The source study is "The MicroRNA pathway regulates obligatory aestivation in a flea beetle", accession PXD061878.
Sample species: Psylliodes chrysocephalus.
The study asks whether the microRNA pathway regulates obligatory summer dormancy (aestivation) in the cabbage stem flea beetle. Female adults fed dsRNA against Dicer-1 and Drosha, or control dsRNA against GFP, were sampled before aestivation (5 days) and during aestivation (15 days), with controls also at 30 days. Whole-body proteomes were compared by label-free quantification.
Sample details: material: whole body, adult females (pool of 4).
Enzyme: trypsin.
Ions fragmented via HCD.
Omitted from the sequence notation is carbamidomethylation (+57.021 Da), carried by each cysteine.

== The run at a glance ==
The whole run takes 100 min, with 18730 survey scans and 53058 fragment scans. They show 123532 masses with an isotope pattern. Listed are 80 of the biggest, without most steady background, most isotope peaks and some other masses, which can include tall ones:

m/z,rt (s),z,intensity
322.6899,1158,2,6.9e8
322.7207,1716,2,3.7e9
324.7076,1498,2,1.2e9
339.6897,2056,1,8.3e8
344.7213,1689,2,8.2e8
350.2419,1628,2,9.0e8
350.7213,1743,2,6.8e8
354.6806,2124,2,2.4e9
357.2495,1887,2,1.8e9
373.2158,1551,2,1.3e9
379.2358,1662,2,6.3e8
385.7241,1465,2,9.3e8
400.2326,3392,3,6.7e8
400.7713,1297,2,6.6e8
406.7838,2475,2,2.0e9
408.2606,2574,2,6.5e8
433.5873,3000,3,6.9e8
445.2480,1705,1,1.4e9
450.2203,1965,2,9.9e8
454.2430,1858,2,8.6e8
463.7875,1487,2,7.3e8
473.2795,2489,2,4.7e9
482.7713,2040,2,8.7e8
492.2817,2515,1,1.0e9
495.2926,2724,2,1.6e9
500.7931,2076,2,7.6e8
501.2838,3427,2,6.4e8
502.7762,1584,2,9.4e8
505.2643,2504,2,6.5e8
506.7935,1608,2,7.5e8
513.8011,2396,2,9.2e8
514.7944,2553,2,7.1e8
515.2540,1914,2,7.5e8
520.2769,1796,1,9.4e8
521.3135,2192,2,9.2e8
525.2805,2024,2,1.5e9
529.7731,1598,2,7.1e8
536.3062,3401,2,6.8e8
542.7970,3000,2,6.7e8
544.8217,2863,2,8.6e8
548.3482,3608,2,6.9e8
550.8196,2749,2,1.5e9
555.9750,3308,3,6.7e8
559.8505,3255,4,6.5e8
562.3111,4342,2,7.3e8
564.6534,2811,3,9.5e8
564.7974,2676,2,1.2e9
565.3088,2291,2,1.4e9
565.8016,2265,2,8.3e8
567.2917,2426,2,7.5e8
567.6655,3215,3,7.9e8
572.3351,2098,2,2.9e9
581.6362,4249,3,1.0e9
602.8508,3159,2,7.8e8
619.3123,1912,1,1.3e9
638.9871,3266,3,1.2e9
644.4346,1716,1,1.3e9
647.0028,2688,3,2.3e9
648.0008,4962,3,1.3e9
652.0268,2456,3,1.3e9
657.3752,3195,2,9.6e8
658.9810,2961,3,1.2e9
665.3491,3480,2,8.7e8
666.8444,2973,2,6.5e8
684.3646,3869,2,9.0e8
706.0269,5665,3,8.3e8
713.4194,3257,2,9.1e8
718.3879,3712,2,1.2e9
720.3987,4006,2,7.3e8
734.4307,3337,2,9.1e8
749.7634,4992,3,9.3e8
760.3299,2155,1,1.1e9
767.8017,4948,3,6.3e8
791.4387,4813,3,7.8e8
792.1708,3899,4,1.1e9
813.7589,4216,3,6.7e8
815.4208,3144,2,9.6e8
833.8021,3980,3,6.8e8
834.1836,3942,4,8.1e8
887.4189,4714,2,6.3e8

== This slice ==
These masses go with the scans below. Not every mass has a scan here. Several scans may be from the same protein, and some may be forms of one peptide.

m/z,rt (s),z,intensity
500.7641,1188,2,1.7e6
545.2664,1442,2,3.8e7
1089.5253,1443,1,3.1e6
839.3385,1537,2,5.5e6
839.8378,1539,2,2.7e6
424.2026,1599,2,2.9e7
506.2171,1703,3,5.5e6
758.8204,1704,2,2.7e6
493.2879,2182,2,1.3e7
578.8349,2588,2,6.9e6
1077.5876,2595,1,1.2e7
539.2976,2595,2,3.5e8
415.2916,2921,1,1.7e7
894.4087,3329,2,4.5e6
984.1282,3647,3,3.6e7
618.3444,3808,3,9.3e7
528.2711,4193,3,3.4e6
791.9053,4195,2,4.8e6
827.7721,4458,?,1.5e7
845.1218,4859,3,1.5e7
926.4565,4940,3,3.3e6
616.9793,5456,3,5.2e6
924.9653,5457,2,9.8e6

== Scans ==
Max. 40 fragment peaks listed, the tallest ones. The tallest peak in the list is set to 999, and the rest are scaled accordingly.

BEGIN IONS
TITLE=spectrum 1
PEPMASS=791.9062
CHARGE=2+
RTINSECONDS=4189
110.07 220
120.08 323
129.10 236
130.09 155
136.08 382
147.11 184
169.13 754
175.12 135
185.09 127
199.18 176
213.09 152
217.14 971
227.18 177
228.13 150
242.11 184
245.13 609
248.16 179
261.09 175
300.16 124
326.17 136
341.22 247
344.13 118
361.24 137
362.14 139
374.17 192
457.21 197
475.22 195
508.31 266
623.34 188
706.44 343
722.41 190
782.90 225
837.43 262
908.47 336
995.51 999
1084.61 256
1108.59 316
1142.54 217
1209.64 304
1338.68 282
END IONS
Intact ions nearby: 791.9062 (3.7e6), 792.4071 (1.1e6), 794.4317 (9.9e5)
Rank 1: LMETLSADVDFLTK (0.99)
Protein: 1-phosphatidylinositol-5-phosphate 4-kinase (PSYICH_LOCUS12686, A0A9P0D5T8)
Ions assigned:
120.08 F immonium
129.10 y1-H2O
130.09 y1-NH3
147.11 y1
217.14 a2
245.13 b2
248.16 y2
261.09 ME internal
344.13 MET-H2O internal
361.24 y3
362.14 MET internal
374.17 b3
457.21 b4-H2O
475.22 b4
508.31 y4
623.34 y5
722.41 y6
782.90 precursor-H2O++
837.43 y7
908.47 y8
995.51 y9
1108.59 y10
1209.64 y11
1338.68 y12

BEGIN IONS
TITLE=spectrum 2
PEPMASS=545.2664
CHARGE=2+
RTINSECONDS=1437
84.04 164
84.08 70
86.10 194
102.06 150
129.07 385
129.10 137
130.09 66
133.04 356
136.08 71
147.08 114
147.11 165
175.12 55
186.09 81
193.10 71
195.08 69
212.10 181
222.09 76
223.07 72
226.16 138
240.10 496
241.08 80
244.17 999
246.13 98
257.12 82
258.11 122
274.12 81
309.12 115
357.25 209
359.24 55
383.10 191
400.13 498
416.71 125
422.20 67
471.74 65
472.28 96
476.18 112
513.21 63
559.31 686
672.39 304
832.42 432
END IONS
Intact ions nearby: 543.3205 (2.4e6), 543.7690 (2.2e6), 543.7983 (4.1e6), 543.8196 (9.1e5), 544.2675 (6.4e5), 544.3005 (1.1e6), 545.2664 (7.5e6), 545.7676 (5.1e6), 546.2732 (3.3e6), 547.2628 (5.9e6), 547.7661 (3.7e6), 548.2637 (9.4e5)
Rank 1: EQCLSDLPK (0.99)
Protein: Cellulase (PSYICH_LOCUS15032, A0A9P0DDW4)
Ions assigned:
84.04 E-H2O immonium
84.08 K-NH3 immonium
86.10 L/I immonium
102.06 a1
129.10 y1-H2O
130.09 y1-NH3
133.04 C(cam) immonium
147.11 y1
226.16 y2-H2O
240.10 b2-H2O
241.08 b2-NH3
244.17 y2
246.13 CL-CO internal
258.11 b2
274.12 CL internal
357.25 y3
400.13 b3-H2O
416.71 y7++
471.74 y8-H2O++
476.18 CLSD internal
513.21 b4-H2O
559.31 y5
672.39 y6
832.42 y7

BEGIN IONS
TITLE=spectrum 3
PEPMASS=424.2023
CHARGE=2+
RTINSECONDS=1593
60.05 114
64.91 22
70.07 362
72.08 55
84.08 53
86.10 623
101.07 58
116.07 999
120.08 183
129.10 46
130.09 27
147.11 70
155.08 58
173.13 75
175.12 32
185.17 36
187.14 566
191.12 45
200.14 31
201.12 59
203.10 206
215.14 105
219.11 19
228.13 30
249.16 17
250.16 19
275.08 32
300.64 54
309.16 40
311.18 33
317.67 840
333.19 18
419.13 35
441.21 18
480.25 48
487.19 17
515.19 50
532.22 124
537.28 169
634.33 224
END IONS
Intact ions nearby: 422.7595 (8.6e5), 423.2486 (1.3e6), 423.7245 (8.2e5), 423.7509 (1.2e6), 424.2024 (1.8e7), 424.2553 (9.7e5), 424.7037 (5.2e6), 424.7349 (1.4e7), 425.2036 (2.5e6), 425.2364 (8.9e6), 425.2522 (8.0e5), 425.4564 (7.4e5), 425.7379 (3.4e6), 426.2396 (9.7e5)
Rank 1: ISGCNLSP (0.60); alternatively other (0.40)
Protein: Cellulase (PSYICH_LOCUS15032, A0A9P0DDW4), if the peptide is right
Ions assigned:
60.05 S immonium
70.07 P immonium
86.10 L/I immonium
116.07 y1
173.13 a2
200.14 NL-CO internal
201.12 b2
203.10 y2
228.13 NL internal
275.08 CN internal
419.13 SGCN internal
515.19 b5-NH3
532.22 b5

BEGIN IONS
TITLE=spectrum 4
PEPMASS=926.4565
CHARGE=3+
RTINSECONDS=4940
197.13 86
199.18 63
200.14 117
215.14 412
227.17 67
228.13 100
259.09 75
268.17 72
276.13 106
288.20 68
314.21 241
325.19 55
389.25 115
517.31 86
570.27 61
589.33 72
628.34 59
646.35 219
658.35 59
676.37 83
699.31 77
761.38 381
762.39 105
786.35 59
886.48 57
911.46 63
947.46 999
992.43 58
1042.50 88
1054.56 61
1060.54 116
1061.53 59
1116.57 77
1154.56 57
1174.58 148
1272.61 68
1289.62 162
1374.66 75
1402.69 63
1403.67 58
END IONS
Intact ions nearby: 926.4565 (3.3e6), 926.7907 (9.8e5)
Rank 1: TLVFQSPLTEEELDNIWDEQTLR with an M+1 precursor (0.90)
Protein: Calponin-homology (CH) domain-containing protein (PSYICH_LOCUS10313, A0A9P0CZX9)
Ions assigned:
197.13 b2-H2O
200.14 NI-CO internal
215.14 b2
228.13 NI internal
259.09 EE internal
276.13 FQ internal
288.20 y2
314.21 b3
389.25 y3
517.31 y4
589.33 b5
628.34 y5-H2O
646.35 y5
676.37 b6
761.38 y6
947.46 y7
1042.50 y17-NH3++
1060.54 y8
1174.58 y9
1272.61 y21-H2O++
1289.62 y10
1402.69 y11

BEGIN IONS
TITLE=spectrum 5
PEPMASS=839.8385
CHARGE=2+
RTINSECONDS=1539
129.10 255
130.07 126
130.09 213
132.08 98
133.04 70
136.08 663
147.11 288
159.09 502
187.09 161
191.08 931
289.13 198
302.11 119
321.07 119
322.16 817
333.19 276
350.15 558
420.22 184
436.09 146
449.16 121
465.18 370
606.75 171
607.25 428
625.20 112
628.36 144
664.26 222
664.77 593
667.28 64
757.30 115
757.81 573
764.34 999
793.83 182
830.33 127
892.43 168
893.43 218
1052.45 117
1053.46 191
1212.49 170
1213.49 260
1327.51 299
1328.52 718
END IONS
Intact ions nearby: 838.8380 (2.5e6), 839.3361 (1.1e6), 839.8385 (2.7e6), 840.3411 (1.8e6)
Rank 1: YWDCCKPSCSWK with an M+2 precursor (0.99)
Protein: Cellulase (PSYICH_LOCUS15032, A0A9P0DDW4)
Ions assigned:
129.10 y1-H2O
130.09 y1-NH3
133.04 C(cam) immonium
136.08 Y immonium
147.11 y1
159.09 W immonium
289.13 CK internal
302.11 WD internal
321.07 CC internal
322.16 a2
333.19 y2
350.15 b2
420.22 y3
436.09 DCC internal
449.16 CCK internal
465.18 b3
606.75 y9++
607.25 y9++ M+1
625.20 b4
664.26 y10++
664.77 y10++ M+1
667.28 y5
757.30 y11++
757.81 y11++ M+1
764.34 y6
830.33 precursor-NH3++
892.43 y7
893.43 y7 M+1
1052.45 y8
1053.46 y8 M+1
1212.49 y9
1213.49 y9 M+1
1327.51 y10
1328.52 y10 M+1

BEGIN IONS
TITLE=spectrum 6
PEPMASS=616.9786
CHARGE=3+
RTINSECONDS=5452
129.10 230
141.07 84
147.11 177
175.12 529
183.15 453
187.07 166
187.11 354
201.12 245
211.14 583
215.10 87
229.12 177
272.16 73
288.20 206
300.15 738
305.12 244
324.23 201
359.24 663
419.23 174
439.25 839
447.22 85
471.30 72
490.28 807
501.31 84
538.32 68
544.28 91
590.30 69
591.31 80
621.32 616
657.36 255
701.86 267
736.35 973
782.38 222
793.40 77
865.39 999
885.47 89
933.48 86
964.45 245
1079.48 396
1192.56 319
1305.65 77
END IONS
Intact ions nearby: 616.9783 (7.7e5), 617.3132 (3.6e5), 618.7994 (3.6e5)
Rank 1: ADIFPLLDVEDMMALR (0.99)
Protein: Calponin-homology (CH) domain-containing protein (PSYICH_LOCUS10313, A0A9P0CZX9)
Ions assigned:
175.12 y1
183.15 PL-CO internal
187.07 b2
187.11 DV-CO internal
201.12 DI-CO internal
211.14 PL internal
215.10 DV internal
229.12 DI internal
272.16 a3
288.20 y2
300.15 b3
324.23 PLL internal
359.24 y3
419.23 a4
439.25 PLLD internal
447.22 b4
471.30 IFPL internal
490.28 y4
538.32 PLLDV internal
544.28 b5
621.32 y5
657.36 b6
701.86 y12++
736.35 y6
865.39 y7
885.47 b8
964.45 y8
1079.48 y9
1192.56 y10
1305.65 y11

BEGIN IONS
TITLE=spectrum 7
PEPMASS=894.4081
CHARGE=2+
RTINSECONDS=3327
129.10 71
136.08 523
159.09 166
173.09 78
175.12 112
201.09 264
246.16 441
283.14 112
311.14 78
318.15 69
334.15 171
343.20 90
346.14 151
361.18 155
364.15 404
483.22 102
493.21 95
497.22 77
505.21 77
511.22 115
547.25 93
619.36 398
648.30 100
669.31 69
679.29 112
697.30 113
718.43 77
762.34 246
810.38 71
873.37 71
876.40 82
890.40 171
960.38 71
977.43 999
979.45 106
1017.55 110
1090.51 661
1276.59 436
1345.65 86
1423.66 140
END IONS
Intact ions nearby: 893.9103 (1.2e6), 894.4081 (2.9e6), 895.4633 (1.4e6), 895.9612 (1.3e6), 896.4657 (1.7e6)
Rank 1: EAYFWLSQNTADDAR with an M+1 precursor (0.99)
Protein: dolichyl-diphosphooligosaccharide--protein glycotransferase (PSYICH_LOCUS8195, A0A9P0GFR8)
Ions assigned:
136.08 Y immonium
159.09 W immonium
173.09 a2
175.12 y1
201.09 b2
246.16 y2
283.14 YF-CO internal
311.14 YF internal
334.15 FW internal
346.14 b3-H2O
361.18 y3
364.15 b3
483.22 a4
493.21 b4-H2O
497.22 YFW internal
511.22 b4
547.25 y5
648.30 y6
669.31 a5
679.29 b5-H2O
697.30 b5
762.34 y7
810.38 b6
873.37 y8-NH3
890.40 y8
977.43 y9
1090.51 y10
1276.59 y11
1423.66 y12

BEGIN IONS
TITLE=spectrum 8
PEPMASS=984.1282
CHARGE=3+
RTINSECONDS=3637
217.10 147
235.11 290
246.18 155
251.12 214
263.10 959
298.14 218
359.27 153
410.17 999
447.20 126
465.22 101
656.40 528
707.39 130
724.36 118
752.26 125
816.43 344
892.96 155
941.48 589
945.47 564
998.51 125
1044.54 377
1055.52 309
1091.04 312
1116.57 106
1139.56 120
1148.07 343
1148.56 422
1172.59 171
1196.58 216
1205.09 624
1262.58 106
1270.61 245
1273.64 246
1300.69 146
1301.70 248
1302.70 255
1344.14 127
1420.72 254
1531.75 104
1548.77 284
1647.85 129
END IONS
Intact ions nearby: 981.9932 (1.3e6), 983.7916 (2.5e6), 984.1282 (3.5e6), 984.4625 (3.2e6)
Rank 1: FDFMNNANNPHVQFTQVECPAEIVK with an M+1 precursor (0.99)
Protein: Cellulase (PSYICH_LOCUS15032, A0A9P0DDW4)
Ions assigned:
235.11 a2
246.18 y2
263.10 b2
298.14 PAE internal
359.27 y3
410.17 b3
656.40 y6
816.43 y7
892.96 y15++
941.48 y16++
945.47 y8
998.51 y17++
1044.54 y9
1055.52 y18++
1091.04 y19++
1139.56 y20-NH3++
1148.07 y20++
1172.59 y10
1196.58 y21-NH3++
1205.09 y21++
1270.61 y22++
1273.64 y11
1344.14 y23++
1420.72 y12
1531.75 y13-NH3
1548.77 y13
1647.85 y14

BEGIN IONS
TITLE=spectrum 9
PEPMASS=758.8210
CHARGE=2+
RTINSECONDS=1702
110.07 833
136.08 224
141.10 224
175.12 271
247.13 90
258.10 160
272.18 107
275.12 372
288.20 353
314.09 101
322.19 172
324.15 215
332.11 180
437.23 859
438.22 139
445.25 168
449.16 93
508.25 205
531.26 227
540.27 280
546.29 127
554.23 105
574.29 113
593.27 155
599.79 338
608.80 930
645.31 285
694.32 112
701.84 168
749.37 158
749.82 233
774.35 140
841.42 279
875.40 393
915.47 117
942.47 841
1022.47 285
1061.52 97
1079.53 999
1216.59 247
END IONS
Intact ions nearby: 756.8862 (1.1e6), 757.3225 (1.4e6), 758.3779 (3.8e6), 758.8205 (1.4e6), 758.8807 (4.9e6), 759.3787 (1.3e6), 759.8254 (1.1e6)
Rank 1: ESDYFTEHGEFR (0.99)
Protein: dolichyl-diphosphooligosaccharide--protein glycotransferase (PSYICH_LOCUS8195, A0A9P0GFR8)
Ions assigned:
110.07 H immonium
136.08 Y immonium
175.12 y1
314.09 b3-H2O
322.19 y2
332.11 b3
508.25 y4
593.27 y9++
645.31 y5
749.82 precursor-H2O++
774.35 y6
875.40 y7
1022.47 y8

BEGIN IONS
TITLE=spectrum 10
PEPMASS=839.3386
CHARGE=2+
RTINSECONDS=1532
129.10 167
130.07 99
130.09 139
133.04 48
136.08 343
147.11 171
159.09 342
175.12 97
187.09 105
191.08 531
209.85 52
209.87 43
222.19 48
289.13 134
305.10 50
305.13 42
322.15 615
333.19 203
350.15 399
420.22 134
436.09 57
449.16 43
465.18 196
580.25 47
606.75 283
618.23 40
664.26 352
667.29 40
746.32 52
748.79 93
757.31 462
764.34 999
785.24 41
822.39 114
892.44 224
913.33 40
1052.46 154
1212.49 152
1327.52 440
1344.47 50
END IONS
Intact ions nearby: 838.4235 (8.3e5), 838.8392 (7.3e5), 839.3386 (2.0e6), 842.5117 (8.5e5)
Rank 1: YWDCCKPSCSWK with an M+1 precursor (0.99)
Protein: Cellulase (PSYICH_LOCUS15032, A0A9P0DDW4)
Ions assigned:
129.10 y1-H2O
130.09 y1-NH3
133.04 C(cam) immonium
136.08 Y immonium
147.11 y1
159.09 W immonium
289.13 CK internal
322.15 a2
333.19 y2
350.15 b2
420.22 y3
436.09 DCC internal
449.16 CCK internal
465.18 b3
580.25 y4
606.75 y9++
664.26 y10++
667.29 y5
746.32 y6-H2O
748.79 y11-NH3++
757.31 y11++
764.34 y6
785.24 b5
892.44 y7
913.33 b6
1052.46 y8
1212.49 y9
1327.52 y10
1344.47 b10

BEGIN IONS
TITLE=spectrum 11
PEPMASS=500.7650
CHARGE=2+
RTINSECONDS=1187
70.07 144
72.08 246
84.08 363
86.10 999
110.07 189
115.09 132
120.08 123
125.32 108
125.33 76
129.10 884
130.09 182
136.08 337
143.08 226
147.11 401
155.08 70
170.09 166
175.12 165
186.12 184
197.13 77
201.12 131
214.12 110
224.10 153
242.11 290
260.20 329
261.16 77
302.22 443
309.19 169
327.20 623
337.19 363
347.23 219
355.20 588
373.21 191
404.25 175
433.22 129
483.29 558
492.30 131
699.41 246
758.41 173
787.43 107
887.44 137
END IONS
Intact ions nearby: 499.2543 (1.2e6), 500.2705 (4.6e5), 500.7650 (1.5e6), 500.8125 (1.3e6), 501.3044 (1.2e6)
Rank 1: IDNHLFNK (0.65); alternatively other (0.35)
Protein: 1-phosphatidylinositol-5-phosphate 4-kinase (PSYICH_LOCUS12686, A0A9P0D5T8), if the peptide is right
Ions assigned:
84.08 K-NH3 immonium
86.10 L/I immonium
110.07 H immonium
120.08 F immonium
129.10 y1-H2O
130.09 y1-NH3
147.11 y1
201.12 a2
261.16 y2
887.44 y7

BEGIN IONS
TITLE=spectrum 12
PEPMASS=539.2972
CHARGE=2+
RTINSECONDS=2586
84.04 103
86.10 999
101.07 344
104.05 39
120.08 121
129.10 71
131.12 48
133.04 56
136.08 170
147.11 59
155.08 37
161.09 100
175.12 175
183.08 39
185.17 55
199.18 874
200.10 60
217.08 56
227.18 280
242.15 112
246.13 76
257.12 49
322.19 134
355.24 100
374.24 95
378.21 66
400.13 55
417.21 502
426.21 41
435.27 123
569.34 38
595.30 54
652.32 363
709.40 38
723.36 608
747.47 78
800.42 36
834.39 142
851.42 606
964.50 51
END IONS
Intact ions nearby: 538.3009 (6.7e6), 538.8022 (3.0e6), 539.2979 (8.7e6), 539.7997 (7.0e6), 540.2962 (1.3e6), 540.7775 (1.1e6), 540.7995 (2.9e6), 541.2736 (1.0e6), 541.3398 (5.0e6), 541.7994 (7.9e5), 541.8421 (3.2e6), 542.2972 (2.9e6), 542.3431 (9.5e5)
Rank 1: LLQAGCLFR (0.99)
Protein: Cellulase (PSYICH_LOCUS15032, A0A9P0DDW4)
Ions assigned:
84.04 Q-NH3 immonium
86.10 L/I immonium
101.07 Q immonium
120.08 F immonium
133.04 C(cam) immonium
175.12 y1
199.18 a2
200.10 QA internal
227.18 b2
242.15 LQ internal
257.12 QAG internal
322.19 y2
426.21 y7++
435.27 y3
595.30 y4
652.32 y5
723.36 y6
834.39 y7-NH3
851.42 y7
964.50 y8

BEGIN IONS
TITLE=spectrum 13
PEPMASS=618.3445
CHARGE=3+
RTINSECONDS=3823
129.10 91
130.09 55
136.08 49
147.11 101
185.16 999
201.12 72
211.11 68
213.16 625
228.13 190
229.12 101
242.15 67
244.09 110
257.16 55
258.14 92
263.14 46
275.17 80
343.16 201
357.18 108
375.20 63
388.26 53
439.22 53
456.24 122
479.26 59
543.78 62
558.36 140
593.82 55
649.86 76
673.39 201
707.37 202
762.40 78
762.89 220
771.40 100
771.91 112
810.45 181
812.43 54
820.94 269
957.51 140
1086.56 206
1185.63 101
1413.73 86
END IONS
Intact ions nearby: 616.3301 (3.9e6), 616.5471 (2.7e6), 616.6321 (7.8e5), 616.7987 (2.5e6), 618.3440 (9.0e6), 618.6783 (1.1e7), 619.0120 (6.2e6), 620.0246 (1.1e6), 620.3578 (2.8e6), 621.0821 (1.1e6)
Rank 1: unknown

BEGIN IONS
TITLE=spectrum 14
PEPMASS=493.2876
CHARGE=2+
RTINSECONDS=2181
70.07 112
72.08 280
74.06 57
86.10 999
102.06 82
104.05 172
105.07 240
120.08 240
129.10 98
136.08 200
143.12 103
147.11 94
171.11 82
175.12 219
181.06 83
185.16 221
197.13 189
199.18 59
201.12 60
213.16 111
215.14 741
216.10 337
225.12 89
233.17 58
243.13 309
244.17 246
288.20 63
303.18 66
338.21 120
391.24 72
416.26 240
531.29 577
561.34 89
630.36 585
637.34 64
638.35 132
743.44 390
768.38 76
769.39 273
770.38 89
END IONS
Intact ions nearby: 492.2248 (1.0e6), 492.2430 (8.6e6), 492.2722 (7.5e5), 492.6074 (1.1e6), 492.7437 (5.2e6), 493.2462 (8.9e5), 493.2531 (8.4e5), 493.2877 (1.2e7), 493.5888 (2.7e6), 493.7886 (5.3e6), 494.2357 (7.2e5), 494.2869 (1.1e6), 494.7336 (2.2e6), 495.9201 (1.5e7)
Rank 1: EIIVDLQR (0.99)
Protein: Calponin-homology (CH) domain-containing protein (PSYICH_LOCUS10313, A0A9P0CZX9)
Ions assigned:
72.08 V immonium
86.10 L/I immonium
102.06 a1
175.12 y1
185.16 IV-CO internal
213.16 IV internal
215.14 a2
225.12 b2-H2O
243.13 b2
303.18 y2
338.21 b3-H2O
416.26 y3
531.29 y4
630.36 y5
743.44 y6

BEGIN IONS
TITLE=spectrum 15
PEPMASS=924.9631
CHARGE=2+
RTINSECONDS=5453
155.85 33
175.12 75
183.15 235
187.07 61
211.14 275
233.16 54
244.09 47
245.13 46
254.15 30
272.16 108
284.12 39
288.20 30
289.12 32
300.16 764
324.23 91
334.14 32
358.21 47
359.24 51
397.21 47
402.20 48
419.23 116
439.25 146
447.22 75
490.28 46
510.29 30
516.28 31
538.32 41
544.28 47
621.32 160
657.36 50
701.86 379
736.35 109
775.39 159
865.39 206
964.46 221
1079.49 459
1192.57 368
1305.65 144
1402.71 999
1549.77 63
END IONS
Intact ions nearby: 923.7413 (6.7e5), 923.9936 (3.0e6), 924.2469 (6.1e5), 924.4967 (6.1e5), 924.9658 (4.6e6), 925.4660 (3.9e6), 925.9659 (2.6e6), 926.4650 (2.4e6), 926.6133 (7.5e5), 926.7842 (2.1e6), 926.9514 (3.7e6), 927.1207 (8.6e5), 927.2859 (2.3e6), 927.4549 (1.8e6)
Same neutral mass as scan 6, in a different charge state and at about the same time. The peaks in common include scan 6's y5, y6, y7, y8, y9, y10, y11 and y12++.
Rank 1: ADIFPLLDVEDMMALR (0.99)
Protein: Calponin-homology (CH) domain-containing protein (PSYICH_LOCUS10313, A0A9P0CZX9)
Ions assigned:
175.12 y1
183.15 PL-CO internal
187.07 b2
211.14 PL internal
245.13 FP internal
272.16 a3
288.20 y2
300.16 b3
324.23 PLL internal
358.21 IFP internal
359.24 y3
419.23 a4
439.25 PLLD internal
447.22 b4
490.28 y4
516.28 a5
538.32 PLLDV internal
544.28 b5
621.32 y5
657.36 b6
701.86 y12++
736.35 y6
775.39 y13++
865.39 y7
964.46 y8
1079.49 y9
1192.57 y10
1305.65 y11
1402.71 y12
1549.77 y13

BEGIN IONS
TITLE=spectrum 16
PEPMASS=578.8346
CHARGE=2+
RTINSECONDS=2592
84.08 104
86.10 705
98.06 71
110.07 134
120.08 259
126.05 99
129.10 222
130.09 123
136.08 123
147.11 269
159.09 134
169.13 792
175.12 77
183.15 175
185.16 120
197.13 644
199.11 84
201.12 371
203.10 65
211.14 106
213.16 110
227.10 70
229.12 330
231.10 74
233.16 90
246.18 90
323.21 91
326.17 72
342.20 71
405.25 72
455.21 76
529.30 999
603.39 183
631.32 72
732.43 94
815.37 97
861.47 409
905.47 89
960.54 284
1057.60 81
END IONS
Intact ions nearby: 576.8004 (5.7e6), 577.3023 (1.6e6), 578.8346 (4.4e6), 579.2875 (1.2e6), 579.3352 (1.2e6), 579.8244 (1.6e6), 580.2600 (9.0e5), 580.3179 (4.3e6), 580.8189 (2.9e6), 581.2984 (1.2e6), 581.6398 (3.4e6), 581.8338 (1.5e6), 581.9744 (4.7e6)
Rank 1: VPVEEPLFVK (0.99)
Protein: Calponin-homology (CH) domain-containing protein (PSYICH_LOCUS10313, A0A9P0CZX9)
Ions assigned:
84.08 K-NH3 immonium
86.10 L/I immonium
120.08 F immonium
129.10 y1-H2O
130.09 y1-NH3
147.11 y1
169.13 a2
183.15 PL-CO internal
197.13 b2
199.11 EP-CO internal
201.12 VE-CO internal
211.14 PL internal
227.10 EP internal
229.12 VE internal
246.18 y2
326.17 PVE internal
455.21 PVEE internal
529.30 y9++
603.39 y5
732.43 y6
861.47 y7
960.54 y8
1057.60 y9

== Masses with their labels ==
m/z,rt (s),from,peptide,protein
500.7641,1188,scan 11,IDNHLFNK (uncertain),"1-phosphatidylinositol-5-phosphate 4-kinase (A0A9P0D5T8), if the peptide is right"
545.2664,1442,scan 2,EQCLSDLPK,Cellulase (A0A9P0DDW4)
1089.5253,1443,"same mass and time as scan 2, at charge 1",EQCLSDLPK,Cellulase (A0A9P0DDW4)
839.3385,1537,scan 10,YWDCCKPSCSWK with an M+1 precursor,Cellulase (A0A9P0DDW4)
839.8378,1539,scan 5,YWDCCKPSCSWK with an M+2 precursor,Cellulase (A0A9P0DDW4)
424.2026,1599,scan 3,ISGCNLSP (uncertain),"Cellulase (A0A9P0DDW4), if the peptide is right"
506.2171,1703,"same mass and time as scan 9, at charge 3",ESDYFTEHGEFR,dolichyl-diphosphooligosaccharide--protein glycotransferase (A0A9P0GFR8)
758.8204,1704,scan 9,ESDYFTEHGEFR,dolichyl-diphosphooligosaccharide--protein glycotransferase (A0A9P0GFR8)
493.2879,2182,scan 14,EIIVDLQR,Calponin-homology (CH) domain-containing protein (A0A9P0CZX9)
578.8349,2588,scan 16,VPVEEPLFVK,Calponin-homology (CH) domain-containing protein (A0A9P0CZX9)
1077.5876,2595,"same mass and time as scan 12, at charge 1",LLQAGCLFR,Cellulase (A0A9P0DDW4)
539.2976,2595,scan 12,LLQAGCLFR,Cellulase (A0A9P0DDW4)
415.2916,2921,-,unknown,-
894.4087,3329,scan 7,EAYFWLSQNTADDAR with an M+1 precursor,dolichyl-diphosphooligosaccharide--protein glycotransferase (A0A9P0GFR8)
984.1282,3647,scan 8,FDFMNNANNPHVQFTQVECPAEIVK with an M+1 precursor,Cellulase (A0A9P0DDW4)
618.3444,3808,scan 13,unknown,-
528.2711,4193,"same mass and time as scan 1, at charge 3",LMETLSADVDFLTK,1-phosphatidylinositol-5-phosphate 4-kinase (A0A9P0D5T8)
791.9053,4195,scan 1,LMETLSADVDFLTK,1-phosphatidylinositol-5-phosphate 4-kinase (A0A9P0D5T8)
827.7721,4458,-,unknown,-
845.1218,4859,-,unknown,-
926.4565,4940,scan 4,TLVFQSPLTEEELDNIWDEQTLR with an M+1 precursor,Calponin-homology (CH) domain-containing protein (A0A9P0CZX9)
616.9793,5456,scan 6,ADIFPLLDVEDMMALR,Calponin-homology (CH) domain-containing protein (A0A9P0CZX9)
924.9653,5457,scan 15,ADIFPLLDVEDMMALR,Calponin-homology (CH) domain-containing protein (A0A9P0CZX9)

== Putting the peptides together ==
- Scans 2, 5, 8, 10 and 12: 4 peptides of Cellulase (PSYICH_LOCUS15032, A0A9P0DDW4). These scans cover residues 37-48 and 187-229 of its 237 residues. Scan 3 may belong here too.
- Scans 4, 6, 14, 15 and 16: 4 peptides of Calponin-homology (CH) domain-containing protein (PSYICH_LOCUS10313, A0A9P0CZX9). These scans cover residues 1723-1732, 2009-2016, 3356-3378 and 3576-3591 of its 3614 residues.
- Scans 7 and 9: 2 peptides of dolichyl-diphosphooligosaccharide--protein glycotransferase (PSYICH_LOCUS8195, A0A9P0GFR8). These scans cover residues 535-549 and 641-652 of its 773 residues.